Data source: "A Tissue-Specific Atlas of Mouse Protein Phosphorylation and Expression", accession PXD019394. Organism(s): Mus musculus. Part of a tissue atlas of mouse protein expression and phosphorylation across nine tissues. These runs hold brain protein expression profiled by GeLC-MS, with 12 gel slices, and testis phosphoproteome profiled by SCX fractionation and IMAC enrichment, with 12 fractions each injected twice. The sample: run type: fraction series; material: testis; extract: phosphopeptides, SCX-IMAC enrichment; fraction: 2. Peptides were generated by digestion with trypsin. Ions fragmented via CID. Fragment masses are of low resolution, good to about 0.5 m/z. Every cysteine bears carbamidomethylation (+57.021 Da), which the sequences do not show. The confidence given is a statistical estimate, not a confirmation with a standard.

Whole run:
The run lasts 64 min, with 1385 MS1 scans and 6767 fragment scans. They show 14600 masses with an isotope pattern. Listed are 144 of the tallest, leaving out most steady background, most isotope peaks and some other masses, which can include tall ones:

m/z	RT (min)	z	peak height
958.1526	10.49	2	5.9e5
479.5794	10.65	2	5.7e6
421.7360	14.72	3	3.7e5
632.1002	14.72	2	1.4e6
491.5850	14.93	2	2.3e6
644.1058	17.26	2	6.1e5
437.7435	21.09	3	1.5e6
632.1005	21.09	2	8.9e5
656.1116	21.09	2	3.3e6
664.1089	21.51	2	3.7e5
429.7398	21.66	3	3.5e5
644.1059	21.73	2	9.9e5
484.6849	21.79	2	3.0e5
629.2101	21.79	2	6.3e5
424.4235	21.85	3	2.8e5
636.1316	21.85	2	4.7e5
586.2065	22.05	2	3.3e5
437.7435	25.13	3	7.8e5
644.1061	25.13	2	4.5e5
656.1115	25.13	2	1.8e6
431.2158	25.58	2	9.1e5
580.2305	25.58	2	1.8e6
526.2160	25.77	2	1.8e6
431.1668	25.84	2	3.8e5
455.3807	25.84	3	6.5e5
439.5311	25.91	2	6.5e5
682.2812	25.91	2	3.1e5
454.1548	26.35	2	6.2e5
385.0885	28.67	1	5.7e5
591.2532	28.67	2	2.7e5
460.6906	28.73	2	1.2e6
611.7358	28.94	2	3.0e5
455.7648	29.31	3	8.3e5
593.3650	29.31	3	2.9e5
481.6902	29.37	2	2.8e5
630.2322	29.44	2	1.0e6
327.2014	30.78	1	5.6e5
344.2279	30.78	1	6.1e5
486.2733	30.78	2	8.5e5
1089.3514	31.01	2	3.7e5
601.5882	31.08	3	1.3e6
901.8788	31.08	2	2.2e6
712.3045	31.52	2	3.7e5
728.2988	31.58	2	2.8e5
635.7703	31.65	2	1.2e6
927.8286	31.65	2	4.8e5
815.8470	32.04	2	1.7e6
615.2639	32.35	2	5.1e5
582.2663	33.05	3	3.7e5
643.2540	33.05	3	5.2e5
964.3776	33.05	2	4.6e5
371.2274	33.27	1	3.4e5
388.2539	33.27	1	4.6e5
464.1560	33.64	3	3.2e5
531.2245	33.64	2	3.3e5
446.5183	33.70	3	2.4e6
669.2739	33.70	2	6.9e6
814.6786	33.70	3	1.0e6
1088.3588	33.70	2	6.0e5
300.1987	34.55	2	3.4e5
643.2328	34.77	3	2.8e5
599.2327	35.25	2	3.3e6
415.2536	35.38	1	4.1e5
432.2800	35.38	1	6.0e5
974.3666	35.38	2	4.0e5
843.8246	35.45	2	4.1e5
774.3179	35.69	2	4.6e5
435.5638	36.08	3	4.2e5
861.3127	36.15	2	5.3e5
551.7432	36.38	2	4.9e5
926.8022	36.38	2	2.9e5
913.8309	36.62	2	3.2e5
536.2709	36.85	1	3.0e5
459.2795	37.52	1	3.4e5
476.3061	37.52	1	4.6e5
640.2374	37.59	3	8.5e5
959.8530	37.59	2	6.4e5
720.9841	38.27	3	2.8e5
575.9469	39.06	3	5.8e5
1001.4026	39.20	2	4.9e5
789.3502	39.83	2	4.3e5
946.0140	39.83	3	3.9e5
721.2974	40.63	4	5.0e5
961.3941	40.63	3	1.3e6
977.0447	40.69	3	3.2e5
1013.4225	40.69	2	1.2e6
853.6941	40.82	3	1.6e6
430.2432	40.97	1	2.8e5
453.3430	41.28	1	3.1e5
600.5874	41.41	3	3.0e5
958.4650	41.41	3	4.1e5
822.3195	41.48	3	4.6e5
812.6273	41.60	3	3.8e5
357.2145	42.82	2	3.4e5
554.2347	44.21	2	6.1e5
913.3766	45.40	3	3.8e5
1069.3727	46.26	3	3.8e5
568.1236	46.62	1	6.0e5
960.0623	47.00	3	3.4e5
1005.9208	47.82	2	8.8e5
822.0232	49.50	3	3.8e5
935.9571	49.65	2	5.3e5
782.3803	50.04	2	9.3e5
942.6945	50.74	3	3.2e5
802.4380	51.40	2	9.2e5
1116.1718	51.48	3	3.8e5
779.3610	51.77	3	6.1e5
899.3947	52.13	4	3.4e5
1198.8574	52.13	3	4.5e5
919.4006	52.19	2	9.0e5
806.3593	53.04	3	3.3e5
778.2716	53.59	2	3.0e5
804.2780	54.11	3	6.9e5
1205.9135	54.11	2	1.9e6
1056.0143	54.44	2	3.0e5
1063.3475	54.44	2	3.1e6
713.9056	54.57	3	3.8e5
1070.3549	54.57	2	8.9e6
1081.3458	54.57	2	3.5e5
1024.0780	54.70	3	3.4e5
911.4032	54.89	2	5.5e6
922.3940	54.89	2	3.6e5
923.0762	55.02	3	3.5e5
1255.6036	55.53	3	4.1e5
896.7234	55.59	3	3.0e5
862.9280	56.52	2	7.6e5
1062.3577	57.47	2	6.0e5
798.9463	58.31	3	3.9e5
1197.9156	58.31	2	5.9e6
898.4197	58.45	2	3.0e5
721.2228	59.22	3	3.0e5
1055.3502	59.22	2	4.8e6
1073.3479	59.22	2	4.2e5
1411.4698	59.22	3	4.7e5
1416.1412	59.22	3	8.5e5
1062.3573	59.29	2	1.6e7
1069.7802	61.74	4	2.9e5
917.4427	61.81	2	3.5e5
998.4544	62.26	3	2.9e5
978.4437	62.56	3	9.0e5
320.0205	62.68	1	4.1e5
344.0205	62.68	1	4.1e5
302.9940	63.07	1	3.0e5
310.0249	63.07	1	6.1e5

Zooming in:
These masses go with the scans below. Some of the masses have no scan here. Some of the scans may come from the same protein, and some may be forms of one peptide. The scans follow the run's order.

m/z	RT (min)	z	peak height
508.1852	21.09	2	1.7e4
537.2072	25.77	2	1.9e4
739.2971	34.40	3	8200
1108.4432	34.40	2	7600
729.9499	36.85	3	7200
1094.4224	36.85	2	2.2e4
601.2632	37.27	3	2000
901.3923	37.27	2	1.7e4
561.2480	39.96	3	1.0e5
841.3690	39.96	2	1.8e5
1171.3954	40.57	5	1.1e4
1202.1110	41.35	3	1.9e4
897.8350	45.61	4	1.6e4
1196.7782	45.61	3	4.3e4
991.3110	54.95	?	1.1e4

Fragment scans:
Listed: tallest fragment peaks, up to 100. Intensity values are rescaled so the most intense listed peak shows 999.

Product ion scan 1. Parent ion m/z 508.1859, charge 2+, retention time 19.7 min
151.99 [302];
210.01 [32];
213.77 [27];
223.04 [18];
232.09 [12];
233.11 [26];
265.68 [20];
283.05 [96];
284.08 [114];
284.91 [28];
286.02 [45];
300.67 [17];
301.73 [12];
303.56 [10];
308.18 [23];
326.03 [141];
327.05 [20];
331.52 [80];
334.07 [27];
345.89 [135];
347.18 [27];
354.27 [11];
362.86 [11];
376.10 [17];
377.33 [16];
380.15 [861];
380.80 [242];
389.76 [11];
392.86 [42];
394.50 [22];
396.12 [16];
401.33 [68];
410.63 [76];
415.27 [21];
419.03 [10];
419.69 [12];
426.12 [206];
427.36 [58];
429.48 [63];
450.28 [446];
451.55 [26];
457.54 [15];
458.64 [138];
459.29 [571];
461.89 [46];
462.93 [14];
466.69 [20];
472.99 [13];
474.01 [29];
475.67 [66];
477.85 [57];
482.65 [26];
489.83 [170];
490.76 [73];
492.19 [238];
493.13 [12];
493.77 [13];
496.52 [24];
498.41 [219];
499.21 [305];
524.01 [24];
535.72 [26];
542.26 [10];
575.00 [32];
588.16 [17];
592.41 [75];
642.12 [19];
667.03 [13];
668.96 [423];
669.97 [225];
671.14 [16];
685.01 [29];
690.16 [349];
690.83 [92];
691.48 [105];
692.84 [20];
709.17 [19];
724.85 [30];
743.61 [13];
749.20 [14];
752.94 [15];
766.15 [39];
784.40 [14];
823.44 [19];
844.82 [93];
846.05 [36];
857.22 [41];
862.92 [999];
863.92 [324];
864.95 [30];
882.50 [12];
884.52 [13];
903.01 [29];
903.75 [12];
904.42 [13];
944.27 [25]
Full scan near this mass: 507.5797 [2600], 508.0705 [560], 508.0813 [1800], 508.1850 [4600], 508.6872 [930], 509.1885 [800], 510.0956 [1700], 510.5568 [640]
Peaks accounted for: 426.12 [y4]; 690.16 [y6 +PS[+79.9663]]; 345.89 [y6++]; 857.22 [y7 +S[+79.9663]]; 944.27 [y8 +S]; 326.03 [b3 +ASS[+79.9663]]; 592.41 [y6-H3PO4]; 380.15 [y7-H3PO4++]; 492.19 [b5-H3PO4]; 668.96 [b6-H2O]; 766.15 [b7-H2O]; 459.29 [p-H3PO4++]; 499.21 [p-H2O++]; 493.13 [b5-H3PO4 13C]; 669.97 [b6-H2O 13C]
Proposed peptide: ASS[+79.9663]PS[+79.9663]PPGR, very strong
Source protein: EZH inhibitory protein (Ezhip, B1B0V2)

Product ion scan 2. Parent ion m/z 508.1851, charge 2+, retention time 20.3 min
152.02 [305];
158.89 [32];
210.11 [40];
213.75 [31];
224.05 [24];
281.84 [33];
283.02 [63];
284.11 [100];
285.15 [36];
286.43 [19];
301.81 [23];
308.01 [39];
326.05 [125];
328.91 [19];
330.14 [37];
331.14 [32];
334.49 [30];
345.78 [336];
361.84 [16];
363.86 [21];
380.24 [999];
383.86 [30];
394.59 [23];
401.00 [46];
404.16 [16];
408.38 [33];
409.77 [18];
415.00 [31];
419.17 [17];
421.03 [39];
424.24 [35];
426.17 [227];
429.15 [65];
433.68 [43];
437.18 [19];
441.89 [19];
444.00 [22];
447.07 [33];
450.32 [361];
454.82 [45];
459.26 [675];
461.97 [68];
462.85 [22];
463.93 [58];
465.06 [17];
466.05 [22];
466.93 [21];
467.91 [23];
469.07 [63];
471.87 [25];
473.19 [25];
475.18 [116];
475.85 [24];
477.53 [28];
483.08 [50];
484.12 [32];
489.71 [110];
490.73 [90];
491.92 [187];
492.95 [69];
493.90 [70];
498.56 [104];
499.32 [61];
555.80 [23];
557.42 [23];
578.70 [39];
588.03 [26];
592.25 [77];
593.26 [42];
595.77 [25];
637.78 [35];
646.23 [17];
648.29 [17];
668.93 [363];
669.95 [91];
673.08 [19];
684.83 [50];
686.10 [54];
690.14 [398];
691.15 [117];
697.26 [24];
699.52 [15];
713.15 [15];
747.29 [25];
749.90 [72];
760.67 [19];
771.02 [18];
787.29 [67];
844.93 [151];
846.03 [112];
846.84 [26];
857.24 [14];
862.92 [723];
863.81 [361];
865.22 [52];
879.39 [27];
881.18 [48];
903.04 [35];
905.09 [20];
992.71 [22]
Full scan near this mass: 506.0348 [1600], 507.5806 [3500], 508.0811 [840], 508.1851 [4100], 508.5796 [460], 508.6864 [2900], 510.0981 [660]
The same precursor as scan 1. The peaks in common include that scan's b3, y4, y6 and y6++.
Peaks accounted for: 426.17 [y4]; 690.14 [y6 +PS[+79.9663]]; 345.78 [y6++]; 158.89 [b2 +AS]; 326.05 [b3 +S[+79.9663]]; 592.25 [y6-H3PO4]; 380.24 [y7-H3PO4++]; 308.01 [b3-H2O]; 491.92 [b5-H3PO4]; 686.10 [b7-H3PO4]; 459.26 [p-H3PO4++]; 492.95 [b5-H3PO4 13C]; 691.15 [y6 13C]
Proposed peptide: ASS[+79.9663]PS[+79.9663]PPGR, very strong
Source protein: EZH inhibitory protein (Ezhip, B1B0V2)

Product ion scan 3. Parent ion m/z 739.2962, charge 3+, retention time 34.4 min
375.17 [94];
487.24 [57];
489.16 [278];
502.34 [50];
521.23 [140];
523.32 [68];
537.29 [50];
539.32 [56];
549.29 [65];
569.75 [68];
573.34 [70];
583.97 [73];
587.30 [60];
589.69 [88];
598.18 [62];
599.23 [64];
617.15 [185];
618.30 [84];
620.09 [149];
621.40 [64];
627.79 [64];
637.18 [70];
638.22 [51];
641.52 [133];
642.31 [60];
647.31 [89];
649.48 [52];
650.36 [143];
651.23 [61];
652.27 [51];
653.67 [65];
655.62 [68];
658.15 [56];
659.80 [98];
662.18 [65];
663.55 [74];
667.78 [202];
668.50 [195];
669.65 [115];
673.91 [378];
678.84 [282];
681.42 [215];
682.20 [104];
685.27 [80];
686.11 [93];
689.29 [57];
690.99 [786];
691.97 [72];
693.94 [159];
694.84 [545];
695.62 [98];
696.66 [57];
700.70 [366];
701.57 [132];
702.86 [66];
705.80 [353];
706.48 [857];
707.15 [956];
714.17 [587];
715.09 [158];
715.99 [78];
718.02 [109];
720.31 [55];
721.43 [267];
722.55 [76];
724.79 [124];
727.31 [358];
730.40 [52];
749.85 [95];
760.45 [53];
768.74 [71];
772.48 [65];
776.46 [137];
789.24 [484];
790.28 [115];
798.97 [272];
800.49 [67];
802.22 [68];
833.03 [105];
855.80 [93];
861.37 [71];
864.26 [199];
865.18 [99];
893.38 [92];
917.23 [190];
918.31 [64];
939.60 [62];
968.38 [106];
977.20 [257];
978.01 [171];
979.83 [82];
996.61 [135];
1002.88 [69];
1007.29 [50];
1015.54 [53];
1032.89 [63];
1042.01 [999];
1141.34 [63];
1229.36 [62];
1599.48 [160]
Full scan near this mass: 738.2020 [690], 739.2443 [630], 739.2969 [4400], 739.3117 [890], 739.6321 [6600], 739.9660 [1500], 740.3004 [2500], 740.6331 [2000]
Peaks accounted for: 489.16 [y4]; 617.15 [y5 +K]; 789.24 [y7 +GD]; 917.23 [y9 +GA]; 798.97 [y15++]; 521.23 [b5]; 620.09 [b6 +V]; 1141.34 [b10]; 650.36 [b12++ +SA]; 678.84 [b13++ +G]; 714.17 [b14++ +A]; 1599.48 [b16 +GD]; 864.26 [b17++ +K]; 977.20 [b19++ +PE]; 1042.01 [b20++ +E]; 599.23 [y5-H2O]; 968.38 [b19-H2O++]; 790.28 [y7 13C]; 918.31 [y9 13C]
Proposed peptide: SCSGEVTM[+15.9949]LCSAGAGDKPEED, very strong
Source protein: PWWP domain-containing DNA repair factor 3A (Pwwp3a, Q6DID5)

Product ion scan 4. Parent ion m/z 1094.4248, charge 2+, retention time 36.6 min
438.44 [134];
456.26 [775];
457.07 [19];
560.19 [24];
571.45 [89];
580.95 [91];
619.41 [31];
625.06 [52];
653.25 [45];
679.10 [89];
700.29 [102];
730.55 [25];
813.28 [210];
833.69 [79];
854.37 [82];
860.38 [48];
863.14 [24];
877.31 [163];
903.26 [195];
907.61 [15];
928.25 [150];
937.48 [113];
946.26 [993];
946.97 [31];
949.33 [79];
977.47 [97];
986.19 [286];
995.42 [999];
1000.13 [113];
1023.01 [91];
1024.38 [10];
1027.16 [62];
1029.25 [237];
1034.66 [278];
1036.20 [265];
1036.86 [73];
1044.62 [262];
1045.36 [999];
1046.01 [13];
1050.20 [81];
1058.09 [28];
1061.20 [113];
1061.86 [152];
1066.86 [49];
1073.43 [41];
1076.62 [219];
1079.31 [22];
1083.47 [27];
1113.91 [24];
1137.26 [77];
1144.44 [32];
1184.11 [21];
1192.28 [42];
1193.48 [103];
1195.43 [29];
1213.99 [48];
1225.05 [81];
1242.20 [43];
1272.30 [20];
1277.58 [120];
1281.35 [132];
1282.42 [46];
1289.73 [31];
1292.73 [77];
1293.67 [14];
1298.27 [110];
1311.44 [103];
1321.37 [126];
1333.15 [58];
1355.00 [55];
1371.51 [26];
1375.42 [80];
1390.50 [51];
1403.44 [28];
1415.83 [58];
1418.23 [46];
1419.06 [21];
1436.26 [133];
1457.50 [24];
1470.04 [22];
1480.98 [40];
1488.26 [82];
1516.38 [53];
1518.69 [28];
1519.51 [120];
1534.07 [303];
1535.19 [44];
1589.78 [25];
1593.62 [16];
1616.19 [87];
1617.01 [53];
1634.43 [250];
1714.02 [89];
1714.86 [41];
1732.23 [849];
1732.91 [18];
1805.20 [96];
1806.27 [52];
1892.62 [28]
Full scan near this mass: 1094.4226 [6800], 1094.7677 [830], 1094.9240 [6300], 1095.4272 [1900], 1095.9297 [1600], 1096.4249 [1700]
Peaks accounted for: 456.26 [y4]; 700.29 [y6 +ED]; 813.28 [y7 +L]; 928.25 [y8 +D]; 1029.25 [y9 +T]; 1144.44 [y10 +D]; 1311.44 [y11 +S[+79.9663]]; 1892.62 [y16]; 995.42 [y17++ +P]; 560.19 [b5]; 877.31 [b8 +DSD]; 1375.42 [b12]; 1488.26 [b13 +L]; 1732.23 [b15 +ED]; 854.37 [y15-H2O++]; 986.19 [y17-H2O++]; 1061.20 [b10-H3PO4]; 1242.20 [b11-H2O]; 1390.50 [b13-H3PO4]; 1519.51 [b14-H3PO4]; 1634.43 [b15-H3PO4]; 946.26 [b9-H3PO4 or y17-H3PO4++]; 1045.36 [p-H3PO4++]; 457.07 [y4 13C]
Proposed peptide: VVPS[+79.9663]PDSDS[+79.9663]DTDLEDPSPR, very weak; VVPSPDS[+79.9663]DS[+79.9663]DTDLEDPSPR, very weak; VVPS[+79.9663]PDSDSDT[+79.9663]DLEDPSPR, very weak; VVPSPDS[+79.9663]DSDT[+79.9663]DLEDPSPR, very weak
These differ only in where the modification sits.
Source protein: Carbohydrate-responsive element-binding protein (Mlxipl, Q99MZ3)

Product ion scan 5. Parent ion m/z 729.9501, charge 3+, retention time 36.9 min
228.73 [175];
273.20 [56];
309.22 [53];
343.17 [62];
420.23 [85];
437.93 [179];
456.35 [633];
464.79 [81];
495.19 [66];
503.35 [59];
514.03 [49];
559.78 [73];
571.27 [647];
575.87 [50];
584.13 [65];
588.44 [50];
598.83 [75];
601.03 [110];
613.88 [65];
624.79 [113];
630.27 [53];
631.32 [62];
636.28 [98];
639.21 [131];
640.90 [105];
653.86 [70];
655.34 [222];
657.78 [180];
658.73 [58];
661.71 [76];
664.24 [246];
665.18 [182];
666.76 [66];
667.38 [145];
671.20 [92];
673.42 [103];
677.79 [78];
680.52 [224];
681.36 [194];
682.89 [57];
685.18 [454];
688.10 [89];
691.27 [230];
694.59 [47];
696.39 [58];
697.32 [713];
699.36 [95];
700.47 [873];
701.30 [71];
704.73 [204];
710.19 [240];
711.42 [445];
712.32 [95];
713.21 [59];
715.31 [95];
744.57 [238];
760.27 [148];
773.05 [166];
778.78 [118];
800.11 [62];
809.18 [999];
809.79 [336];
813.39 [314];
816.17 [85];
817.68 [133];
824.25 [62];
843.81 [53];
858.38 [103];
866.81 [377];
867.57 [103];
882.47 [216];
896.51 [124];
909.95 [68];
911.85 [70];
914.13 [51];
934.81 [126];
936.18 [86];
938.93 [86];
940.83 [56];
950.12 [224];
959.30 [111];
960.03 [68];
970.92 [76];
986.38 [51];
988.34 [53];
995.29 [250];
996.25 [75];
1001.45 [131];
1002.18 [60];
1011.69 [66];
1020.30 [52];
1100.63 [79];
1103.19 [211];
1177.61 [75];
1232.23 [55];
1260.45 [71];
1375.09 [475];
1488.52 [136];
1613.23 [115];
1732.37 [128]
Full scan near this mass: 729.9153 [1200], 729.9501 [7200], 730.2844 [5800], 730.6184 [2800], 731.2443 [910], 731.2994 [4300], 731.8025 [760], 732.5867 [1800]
Peaks accounted for: 456.35 [y4]; 228.73 [y4++]; 571.27 [y5 +D]; 700.47 [y6 +E]; 813.39 [y7 +L]; 464.79 [y8++ +D]; 995.29 [y17++]; 1260.45 [b11]; 688.10 [b12++ +D]; 1488.52 [b13 +L]; 809.18 [b14++ +E]; 866.81 [b15++ +D]; 959.30 [b17++ +PS]; 704.73 [y12-H2O++]; 986.38 [y17-H2O++]; 664.24 [b7-H3PO4]; 639.21 [b12-H3PO4++]; 760.27 [b14-H3PO4++]; 817.68 [b15-H3PO4++]; 909.95 [b17-H3PO4++]; 950.12 [b17-H2O++]; 697.32 [p-H3PO4+++]; 701.30 [y6 13C]
Proposed peptide: VVPS[+79.9663]PDSDS[+79.9663]DTDLEDPSPR, weak; VVPSPDSDS[+79.9663]DT[+79.9663]DLEDPSPR, very weak; VVPS[+79.9663]PDS[+79.9663]DSDTDLEDPSPR, very weak; VVPSPDS[+79.9663]DS[+79.9663]DTDLEDPSPR, very weak
These differ only in where the modification sits.
Source protein: Carbohydrate-responsive element-binding protein (Mlxipl, Q99MZ3)

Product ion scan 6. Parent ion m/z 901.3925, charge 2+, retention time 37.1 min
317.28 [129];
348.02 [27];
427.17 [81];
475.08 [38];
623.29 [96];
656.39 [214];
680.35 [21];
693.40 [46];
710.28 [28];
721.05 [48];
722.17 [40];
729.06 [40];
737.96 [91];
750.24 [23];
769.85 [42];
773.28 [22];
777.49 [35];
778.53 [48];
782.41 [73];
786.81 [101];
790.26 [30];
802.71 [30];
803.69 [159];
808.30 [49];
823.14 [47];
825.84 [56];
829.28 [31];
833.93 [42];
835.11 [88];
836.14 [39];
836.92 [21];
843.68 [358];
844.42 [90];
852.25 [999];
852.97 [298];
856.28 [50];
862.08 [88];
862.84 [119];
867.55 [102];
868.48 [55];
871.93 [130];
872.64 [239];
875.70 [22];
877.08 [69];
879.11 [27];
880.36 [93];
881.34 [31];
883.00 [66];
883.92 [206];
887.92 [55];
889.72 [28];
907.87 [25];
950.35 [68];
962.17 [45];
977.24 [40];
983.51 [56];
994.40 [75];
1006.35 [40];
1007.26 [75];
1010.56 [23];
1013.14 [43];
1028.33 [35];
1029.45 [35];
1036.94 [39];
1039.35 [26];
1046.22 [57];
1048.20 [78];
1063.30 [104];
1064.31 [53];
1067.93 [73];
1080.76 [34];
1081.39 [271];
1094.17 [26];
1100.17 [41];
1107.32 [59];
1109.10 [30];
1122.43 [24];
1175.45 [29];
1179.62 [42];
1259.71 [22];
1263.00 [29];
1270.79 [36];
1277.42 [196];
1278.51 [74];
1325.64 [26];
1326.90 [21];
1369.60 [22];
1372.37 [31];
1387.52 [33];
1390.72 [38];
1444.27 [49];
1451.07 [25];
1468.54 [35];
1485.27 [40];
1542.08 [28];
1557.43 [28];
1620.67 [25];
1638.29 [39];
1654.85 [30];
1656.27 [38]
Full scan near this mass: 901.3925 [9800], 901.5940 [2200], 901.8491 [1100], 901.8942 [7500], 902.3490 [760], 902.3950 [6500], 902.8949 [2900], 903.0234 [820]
Peaks accounted for: 317.28 [y3 +GIK]; 656.39 [y6 +PEL]; 880.36 [y8 +GS[+79.9663]]; 994.40 [y9 +N]; 1081.39 [y10 +S]; 1277.42 [y12 +PV]; 786.81 [y14++ +QS[+79.9663]]; 808.30 [b7]; 1372.37 [b12]; 782.41 [y8-H3PO4]; 983.51 [y10-H3PO4]; 1063.30 [y10-H2O]; 1179.62 [y12-H3PO4]; 737.96 [y14-H3PO4++]; 427.17 [b4-H3PO4]; 623.29 [b6-H3PO4]; 710.28 [b7-H3PO4]; 790.26 [b7-H2O]; 1387.52 [b13-H3PO4]; 1468.54 [b13-NH3]; 852.25 [p-H3PO4++]; 1064.31 [y10-H2O 13C]; 1278.51 [y12 13C]
Proposed peptide: TQQS[+79.9663]PVSNGS[+79.9663]PELGIK, very strong
Source protein: ETS-related transcription factor Elf-2 (Elf2, Q9JHC9)

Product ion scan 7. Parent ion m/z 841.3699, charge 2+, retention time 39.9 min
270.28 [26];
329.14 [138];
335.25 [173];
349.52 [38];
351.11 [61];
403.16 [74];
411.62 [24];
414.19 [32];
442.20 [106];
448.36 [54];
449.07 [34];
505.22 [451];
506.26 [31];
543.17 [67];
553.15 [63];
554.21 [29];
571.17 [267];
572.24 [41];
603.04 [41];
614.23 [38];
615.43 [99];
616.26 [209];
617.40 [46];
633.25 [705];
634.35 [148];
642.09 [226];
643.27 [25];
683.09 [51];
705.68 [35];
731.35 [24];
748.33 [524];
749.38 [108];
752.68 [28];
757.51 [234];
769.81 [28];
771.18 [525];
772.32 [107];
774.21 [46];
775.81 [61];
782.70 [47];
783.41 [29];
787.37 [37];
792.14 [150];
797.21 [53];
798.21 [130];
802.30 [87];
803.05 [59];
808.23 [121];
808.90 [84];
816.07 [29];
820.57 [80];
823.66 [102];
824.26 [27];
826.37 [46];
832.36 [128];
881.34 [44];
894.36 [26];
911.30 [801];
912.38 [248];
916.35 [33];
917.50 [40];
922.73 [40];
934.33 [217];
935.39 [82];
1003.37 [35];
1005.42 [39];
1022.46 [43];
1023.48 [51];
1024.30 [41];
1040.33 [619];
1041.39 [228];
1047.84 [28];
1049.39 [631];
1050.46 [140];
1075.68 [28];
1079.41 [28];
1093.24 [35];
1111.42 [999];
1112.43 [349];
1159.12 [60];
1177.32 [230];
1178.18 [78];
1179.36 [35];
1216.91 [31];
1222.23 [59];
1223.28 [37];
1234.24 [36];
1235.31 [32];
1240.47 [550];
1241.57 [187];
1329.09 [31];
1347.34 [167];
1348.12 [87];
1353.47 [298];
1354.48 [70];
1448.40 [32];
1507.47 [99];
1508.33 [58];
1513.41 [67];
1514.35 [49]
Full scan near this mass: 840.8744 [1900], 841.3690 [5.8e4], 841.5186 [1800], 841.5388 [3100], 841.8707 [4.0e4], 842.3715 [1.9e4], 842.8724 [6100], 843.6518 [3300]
Peaks accounted for: 335.25 [y2 +CR]; 505.22 [y4 +GL]; 633.25 [y5 +Q]; 748.33 [y6 +D]; 911.30 [y7 +Y]; 1040.33 [y8 +E]; 1111.42 [y9 +A]; 1240.47 [y10 +E]; 1353.47 [y11 +L]; 757.51 [y12++ +C]; 329.14 [b3 +PAC]; 442.20 [b4 +L]; 571.17 [b5 +E]; 642.09 [b6 +A]; 771.18 [b7 +E]; 934.33 [b8 +Y]; 1049.39 [b9 +D]; 1177.32 [b10 +Q]; 1507.47 [b13 +GLC]; 616.26 [y5-NH3]; 894.36 [y7-NH3]; 1022.46 [y8-H2O]; 553.15 [b5-H2O]; 916.35 [b8-H2O]; 414.19 [a4]; 543.17 [a5]; 614.23 [a6]; 832.36 [p-H2O++]; 506.26 [y4 13C]; 554.21 [b5-H2O 13C]; 572.24 [b5 13C]; 617.40 [y5-NH3 13C]; 634.35 [y5 13C]; 643.27 [b6 13C]; 749.38 [y6 13C]; 772.32 [b7 13C]; 912.38 [y7 13C]; 935.39 [b8 13C]; 1041.39 [y8 13C]; 1050.46 [b9 13C]; 1112.43 [y9 13C]; 1178.18 [b10 13C]; 1241.57 [y10 13C]; 1354.48 [y11 13C]; 1508.33 [b13 13C]
Proposed peptide: PACLEAEYDQGLCR, very strong
Source protein: Non-structural maintenance of chromosomes element 4 (Nsmce4a, G3XA30)

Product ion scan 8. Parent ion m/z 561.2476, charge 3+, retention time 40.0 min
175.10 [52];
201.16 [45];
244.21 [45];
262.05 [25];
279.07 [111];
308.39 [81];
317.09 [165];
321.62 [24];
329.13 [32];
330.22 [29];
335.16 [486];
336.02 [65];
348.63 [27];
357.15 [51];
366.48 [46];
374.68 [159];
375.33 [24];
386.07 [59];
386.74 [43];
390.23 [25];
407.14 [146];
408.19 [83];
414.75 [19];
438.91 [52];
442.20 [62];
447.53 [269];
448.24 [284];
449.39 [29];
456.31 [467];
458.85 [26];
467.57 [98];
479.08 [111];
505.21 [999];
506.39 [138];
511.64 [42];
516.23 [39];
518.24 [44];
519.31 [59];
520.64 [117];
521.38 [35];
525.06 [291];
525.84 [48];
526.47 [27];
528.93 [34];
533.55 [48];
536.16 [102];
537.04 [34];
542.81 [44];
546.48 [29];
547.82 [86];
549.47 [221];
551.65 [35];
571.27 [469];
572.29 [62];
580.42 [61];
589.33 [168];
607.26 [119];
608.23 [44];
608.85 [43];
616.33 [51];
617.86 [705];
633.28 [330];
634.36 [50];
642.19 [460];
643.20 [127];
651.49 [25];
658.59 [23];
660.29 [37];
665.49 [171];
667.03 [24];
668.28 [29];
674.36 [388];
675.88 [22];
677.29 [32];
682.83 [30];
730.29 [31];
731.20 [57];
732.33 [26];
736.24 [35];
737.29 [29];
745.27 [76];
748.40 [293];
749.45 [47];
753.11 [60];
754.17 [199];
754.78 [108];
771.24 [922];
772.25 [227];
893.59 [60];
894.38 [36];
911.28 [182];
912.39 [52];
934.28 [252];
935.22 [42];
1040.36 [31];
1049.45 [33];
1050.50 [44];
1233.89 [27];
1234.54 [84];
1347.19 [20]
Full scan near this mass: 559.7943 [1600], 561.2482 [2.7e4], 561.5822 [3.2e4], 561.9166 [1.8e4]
The same neutral mass as scan 7, in a different charge state and at about the same time. Recurring here: scan 7's b8, b9, y2, y4, y5, y6, y7 and y8.
Peaks accounted for: 175.10 [y1 +R]; 335.16 [y2 +C]; 448.24 [y3 +L]; 505.21 [y4 +G]; 633.28 [y5 +Q]; 748.40 [y6 +D]; 374.68 [y6++]; 911.28 [y7 +Y]; 456.31 [y7++]; 1040.36 [y8 +E]; 520.64 [y8++]; 677.29 [y11++ +LEA]; 329.13 [b3 +PAC]; 442.20 [b4 +L]; 571.27 [b5 +E]; 642.19 [b6 +A]; 771.24 [b7 +E]; 934.28 [b8 +Y]; 467.57 [b8++]; 1049.45 [b9 +D]; 525.06 [b9++]; 589.33 [b10++ +Q]; 1234.54 [b11 +G]; 617.86 [b11++]; 674.36 [b12++ +L]; 754.17 [b13++ +C]; 730.29 [y6-H2O]; 665.49 [b12-H2O++]; 317.09 [y2-H2O or y5++]; 449.39 [y3 13C]; 506.39 [y4 13C]; 572.29 [b5 13C]; 634.36 [y5 13C]; 643.20 [b6 13C]; 749.45 [y6 13C]; 772.25 [b7 13C]; 912.39 [y7 13C]; 935.22 [b8 13C]
Proposed peptide: PACLEAEYDQGLCR, very strong
Source protein: Non-structural maintenance of chromosomes element 4 (Nsmce4a, G3XA30)

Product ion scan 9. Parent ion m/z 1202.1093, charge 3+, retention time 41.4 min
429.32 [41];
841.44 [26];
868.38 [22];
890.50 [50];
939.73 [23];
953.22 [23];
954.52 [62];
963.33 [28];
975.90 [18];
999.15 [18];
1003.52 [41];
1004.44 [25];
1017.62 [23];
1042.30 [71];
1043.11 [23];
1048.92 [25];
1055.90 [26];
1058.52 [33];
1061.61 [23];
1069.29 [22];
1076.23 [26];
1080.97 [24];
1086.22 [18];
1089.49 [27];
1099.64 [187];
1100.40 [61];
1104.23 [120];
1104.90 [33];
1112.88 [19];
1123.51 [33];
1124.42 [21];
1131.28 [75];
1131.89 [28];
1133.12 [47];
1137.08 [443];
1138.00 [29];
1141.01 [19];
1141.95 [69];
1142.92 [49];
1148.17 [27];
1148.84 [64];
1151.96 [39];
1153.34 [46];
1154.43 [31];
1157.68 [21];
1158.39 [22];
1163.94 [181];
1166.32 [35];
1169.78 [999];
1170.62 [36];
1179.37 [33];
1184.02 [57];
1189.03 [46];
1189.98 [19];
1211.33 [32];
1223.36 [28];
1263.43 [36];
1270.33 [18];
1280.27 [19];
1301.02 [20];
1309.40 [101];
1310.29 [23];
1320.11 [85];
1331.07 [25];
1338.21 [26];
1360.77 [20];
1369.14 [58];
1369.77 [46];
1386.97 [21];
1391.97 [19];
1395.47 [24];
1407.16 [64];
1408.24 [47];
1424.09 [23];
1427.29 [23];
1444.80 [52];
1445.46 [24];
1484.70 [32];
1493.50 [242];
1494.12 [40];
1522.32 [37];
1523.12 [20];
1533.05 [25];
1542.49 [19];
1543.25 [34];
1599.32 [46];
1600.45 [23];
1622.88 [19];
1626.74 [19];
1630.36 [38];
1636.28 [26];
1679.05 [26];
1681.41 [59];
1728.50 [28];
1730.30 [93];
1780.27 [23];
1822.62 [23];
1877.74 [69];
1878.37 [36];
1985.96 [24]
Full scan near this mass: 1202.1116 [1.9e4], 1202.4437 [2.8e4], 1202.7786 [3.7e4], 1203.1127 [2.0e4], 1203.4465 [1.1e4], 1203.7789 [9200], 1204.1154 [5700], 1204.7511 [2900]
Peaks accounted for: 1211.33 [y9]; 1877.74 [y15]; 1003.52 [y16++ +K]; 1089.49 [y18++ +GD]; 1369.14 [y24++]; 868.38 [b8]; 1099.64 [b21++]; 1148.17 [b22++ +P]; 1309.40 [y11-H3PO4]; 954.52 [y16-H3PO4++]; 1104.23 [y20-H3PO4++]; 1263.43 [y23-H3PO4++]; 1320.11 [y24-H3PO4++]; 1630.36 [y30-H3PO4++]; 1123.51 [b10-H2O]; 1169.78 [p-H3PO4+++]; 1124.42 [b10-H2O 13C]
Proposed peptide: SCSGEVTM[+15.9949]LCSAGAGDKPEEDPVS[+79.9663]S[+79.9663]EES[+79.9663]TGFK, very weak; SCSGEVTM[+15.9949]LCSAGAGDKPEEDPVSS[+79.9663]EES[+79.9663]T[+79.9663]GFK, very weak; SCSGEVTM[+15.9949]LCSAGAGDKPEEDPVS[+79.9663]S[+79.9663]EEST[+79.9663]GFK, very weak; SCSGEVTM[+15.9949]LCSAGAGDKPEEDPVS[+79.9663]SEES[+79.9663]T[+79.9663]GFK, very weak
These differ only in where the modification sits.
Source protein: PWWP domain-containing DNA repair factor 3A (Pwwp3a, Q6DID5)

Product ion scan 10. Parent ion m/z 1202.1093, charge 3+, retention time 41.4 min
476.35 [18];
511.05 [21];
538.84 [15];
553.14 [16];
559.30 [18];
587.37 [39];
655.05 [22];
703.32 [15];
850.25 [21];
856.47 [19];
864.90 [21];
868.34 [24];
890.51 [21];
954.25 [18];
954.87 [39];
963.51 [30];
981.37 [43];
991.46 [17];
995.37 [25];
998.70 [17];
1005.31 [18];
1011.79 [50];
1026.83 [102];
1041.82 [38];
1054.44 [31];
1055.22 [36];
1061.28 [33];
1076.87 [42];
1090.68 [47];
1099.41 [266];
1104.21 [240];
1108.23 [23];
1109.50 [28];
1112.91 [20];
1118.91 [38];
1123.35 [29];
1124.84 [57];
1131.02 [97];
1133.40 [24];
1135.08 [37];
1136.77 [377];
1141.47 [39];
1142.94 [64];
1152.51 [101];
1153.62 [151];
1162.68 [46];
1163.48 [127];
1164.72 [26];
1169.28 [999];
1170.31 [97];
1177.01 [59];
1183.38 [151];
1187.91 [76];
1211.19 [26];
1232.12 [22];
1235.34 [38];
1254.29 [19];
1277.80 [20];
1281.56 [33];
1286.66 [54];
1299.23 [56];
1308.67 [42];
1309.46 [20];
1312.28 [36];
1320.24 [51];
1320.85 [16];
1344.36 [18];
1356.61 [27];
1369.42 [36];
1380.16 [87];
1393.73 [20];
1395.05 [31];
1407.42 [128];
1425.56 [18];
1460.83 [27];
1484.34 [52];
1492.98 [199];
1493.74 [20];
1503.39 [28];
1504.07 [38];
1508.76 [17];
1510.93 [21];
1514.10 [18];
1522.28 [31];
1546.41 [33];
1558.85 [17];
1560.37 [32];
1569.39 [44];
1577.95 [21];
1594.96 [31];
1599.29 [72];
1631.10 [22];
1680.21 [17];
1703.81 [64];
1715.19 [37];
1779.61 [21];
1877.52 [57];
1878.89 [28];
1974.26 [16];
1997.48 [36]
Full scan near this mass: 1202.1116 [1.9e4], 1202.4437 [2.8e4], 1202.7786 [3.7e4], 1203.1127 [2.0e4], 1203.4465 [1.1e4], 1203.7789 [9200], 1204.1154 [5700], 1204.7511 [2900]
Peaks accounted for: none
Proposed peptide: unknown

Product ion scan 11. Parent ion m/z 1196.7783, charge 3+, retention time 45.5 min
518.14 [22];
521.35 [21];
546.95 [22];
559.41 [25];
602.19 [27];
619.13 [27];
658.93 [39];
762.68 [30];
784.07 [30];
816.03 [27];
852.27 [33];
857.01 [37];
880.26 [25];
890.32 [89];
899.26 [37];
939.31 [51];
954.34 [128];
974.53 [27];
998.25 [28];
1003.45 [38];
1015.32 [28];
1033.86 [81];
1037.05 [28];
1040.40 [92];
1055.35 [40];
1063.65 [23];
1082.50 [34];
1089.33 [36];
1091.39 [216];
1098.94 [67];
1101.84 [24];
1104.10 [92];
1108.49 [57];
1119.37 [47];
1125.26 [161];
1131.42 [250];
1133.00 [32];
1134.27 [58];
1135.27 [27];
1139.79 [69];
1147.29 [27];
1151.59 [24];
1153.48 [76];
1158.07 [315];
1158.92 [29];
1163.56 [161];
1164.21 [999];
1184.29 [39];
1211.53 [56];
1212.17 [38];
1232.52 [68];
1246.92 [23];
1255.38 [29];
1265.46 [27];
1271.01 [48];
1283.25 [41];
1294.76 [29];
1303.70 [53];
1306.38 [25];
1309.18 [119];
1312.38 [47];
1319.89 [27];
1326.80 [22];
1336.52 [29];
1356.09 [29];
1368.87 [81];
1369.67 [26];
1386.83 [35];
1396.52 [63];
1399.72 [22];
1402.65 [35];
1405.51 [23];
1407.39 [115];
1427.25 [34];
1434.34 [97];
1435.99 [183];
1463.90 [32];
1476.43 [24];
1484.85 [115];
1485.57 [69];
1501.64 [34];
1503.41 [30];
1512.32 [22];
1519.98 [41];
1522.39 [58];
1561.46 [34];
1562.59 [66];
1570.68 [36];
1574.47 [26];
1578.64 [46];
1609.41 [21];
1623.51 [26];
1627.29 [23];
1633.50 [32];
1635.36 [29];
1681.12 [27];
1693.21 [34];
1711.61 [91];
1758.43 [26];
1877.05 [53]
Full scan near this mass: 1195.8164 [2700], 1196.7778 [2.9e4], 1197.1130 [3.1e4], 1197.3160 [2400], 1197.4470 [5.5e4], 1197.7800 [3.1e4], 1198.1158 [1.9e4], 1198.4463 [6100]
Peaks accounted for: 619.13 [y5]; 1407.39 [y11]; 1522.39 [y12 +D]; 1003.45 [y16++]; 1089.33 [y18++ +GD]; 1153.48 [y20++ +GA]; 1232.52 [y22++ +SA]; 1368.87 [y24++ +LC]; 1434.34 [y25++ +M]; 1484.85 [y26++ +T]; 852.27 [b8]; 1711.61 [b17]; 1033.86 [b20++ +PEE]; 1091.39 [b21++ +D]; 1309.18 [y11-H3PO4]; 890.32 [y15-H3PO4++]; 954.34 [y16-H3PO4++]; 1040.40 [y18-H3PO4++]; 1319.89 [y24-H3PO4++]; 1435.99 [y26-H3PO4++]; 1578.64 [y29-H3PO4++]; 1265.46 [b12-H2O]; 1519.98 [b28-H3PO4++]; 1570.68 [b29-H3PO4++]; 1125.26 [b10 or y19++]; 1131.42 [b22-NH3++ or b22-H2O++]; 1164.21 [p-H3PO4+++]
Proposed peptide: SCSGEVTMLCSAGAGDKPEEDPVS[+79.9663]S[+79.9663]EES[+79.9663]TGFK, weak; SCSGEVTMLCSAGAGDKPEEDPVS[+79.9663]SEES[+79.9663]T[+79.9663]GFK, very weak; SCSGEVTMLCSAGAGDKPEEDPVSS[+79.9663]EES[+79.9663]T[+79.9663]GFK, very weak; SCSGEVTMLCSAGAGDKPEEDPVS[+79.9663]S[+79.9663]EEST[+79.9663]GFK, very weak
These differ only in where the modification sits.
Source protein: PWWP domain-containing DNA repair factor 3A (Pwwp3a, Q6DID5)

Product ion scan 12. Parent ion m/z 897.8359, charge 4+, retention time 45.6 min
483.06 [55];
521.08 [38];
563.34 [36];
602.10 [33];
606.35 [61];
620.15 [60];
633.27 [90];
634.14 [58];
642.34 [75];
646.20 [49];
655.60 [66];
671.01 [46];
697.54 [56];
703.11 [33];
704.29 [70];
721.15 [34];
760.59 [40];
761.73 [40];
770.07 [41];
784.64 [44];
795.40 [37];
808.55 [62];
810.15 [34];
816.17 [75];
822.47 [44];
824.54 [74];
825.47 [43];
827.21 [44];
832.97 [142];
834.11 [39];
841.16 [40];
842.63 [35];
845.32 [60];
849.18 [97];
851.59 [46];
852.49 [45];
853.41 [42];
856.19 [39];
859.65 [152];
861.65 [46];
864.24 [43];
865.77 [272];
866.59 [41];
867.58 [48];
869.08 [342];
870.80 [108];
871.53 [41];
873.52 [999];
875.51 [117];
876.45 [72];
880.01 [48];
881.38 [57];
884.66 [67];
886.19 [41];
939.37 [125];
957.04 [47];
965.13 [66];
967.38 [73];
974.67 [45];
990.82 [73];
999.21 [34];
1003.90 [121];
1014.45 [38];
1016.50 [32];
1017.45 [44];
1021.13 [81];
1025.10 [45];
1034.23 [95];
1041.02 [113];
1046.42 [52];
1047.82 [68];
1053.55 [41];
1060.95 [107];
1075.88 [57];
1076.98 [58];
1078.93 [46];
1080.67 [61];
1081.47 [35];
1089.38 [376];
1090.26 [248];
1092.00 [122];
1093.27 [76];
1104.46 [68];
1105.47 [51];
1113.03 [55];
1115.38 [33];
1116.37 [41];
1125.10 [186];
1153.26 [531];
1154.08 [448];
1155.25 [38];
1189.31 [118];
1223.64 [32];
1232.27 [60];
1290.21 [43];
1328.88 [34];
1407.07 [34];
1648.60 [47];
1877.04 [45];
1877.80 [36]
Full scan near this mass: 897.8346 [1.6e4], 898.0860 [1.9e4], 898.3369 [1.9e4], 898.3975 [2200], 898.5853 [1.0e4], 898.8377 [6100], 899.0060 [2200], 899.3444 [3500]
Peaks accounted for: 1060.95 [y17++]; 1089.38 [y18++ +G]; 1125.10 [y19++ +A]; 1153.26 [y20++ +G]; 875.51 [y23+++ +CSA]; 521.08 [b5]; 620.15 [b6 +V]; 1034.23 [b20++]; 1075.88 [y19-H3PO4++]; 1104.46 [y20-H3PO4++]; 939.37 [y15++ or y7-H2O]; 1189.31 [y21++ or b23++]; 873.52 [p-H3PO4++++]
Proposed peptide: SCSGEVTMLCSAGAGDKPEEDPVS[+79.9663]SEES[+79.9663]T[+79.9663]GFK, very weak; SCSGEVTMLCSAGAGDKPEEDPVS[+79.9663]S[+79.9663]EES[+79.9663]TGFK, very weak; SCSGEVTMLCSAGAGDKPEEDPVSS[+79.9663]EES[+79.9663]T[+79.9663]GFK, very weak; SCSGEVTMLCSAGAGDKPEEDPVS[+79.9663]S[+79.9663]EEST[+79.9663]GFK, very weak
These differ only in where the modification sits.
Source protein: PWWP domain-containing DNA repair factor 3A (Pwwp3a, Q6DID5)

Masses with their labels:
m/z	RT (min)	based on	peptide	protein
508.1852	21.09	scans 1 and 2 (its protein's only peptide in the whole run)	ASS[+79.9663]PS[+79.9663]PPGR	Ezhip (rests on one peptide)
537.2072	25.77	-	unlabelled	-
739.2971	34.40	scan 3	SCSGEVTM[+15.9949]LCSAGAGDKPEED	Pwwp3a
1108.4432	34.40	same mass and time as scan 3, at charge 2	SCSGEVTM[+15.9949]LCSAGAGDKPEED	Pwwp3a
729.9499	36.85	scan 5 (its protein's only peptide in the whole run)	VVPS[+79.9663]PDSDS[+79.9663]DTDLEDPSPR (site uncertain)	Mlxipl (rests on one peptide)
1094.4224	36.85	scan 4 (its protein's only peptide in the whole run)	VVPS[+79.9663]PDSDS[+79.9663]DTDLEDPSPR (site uncertain)	Mlxipl (rests on one peptide)
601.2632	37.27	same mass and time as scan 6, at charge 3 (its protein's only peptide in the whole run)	TQQS[+79.9663]PVSNGS[+79.9663]PELGIK	Elf2 (rests on one peptide)
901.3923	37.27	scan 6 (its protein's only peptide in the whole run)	TQQS[+79.9663]PVSNGS[+79.9663]PELGIK	Elf2 (rests on one peptide)
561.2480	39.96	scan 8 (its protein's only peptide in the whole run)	PACLEAEYDQGLCR	Nsmce4a (rests on one peptide)
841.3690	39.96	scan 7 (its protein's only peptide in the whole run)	PACLEAEYDQGLCR	Nsmce4a (rests on one peptide)
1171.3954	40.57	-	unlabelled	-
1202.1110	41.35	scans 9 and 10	SCSGEVTM[+15.9949]LCSAGAGDKPEEDPVS[+79.9663]S[+79.9663]EES[+79.9663]TGFK (site uncertain)	Pwwp3a
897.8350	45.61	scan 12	SCSGEVTMLCSAGAGDKPEEDPVS[+79.9663]SEES[+79.9663]T[+79.9663]GFK (site uncertain)	Pwwp3a
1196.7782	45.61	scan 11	SCSGEVTMLCSAGAGDKPEEDPVS[+79.9663]S[+79.9663]EES[+79.9663]TGFK (site uncertain)	Pwwp3a
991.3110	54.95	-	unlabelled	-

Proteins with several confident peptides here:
- Scans 3, 9, 11 and 12: 2 peptides of PWWP domain-containing DNA repair factor 3A (Pwwp3a, Q6DID5). These scans cover residues 322-353 of its 682 residues.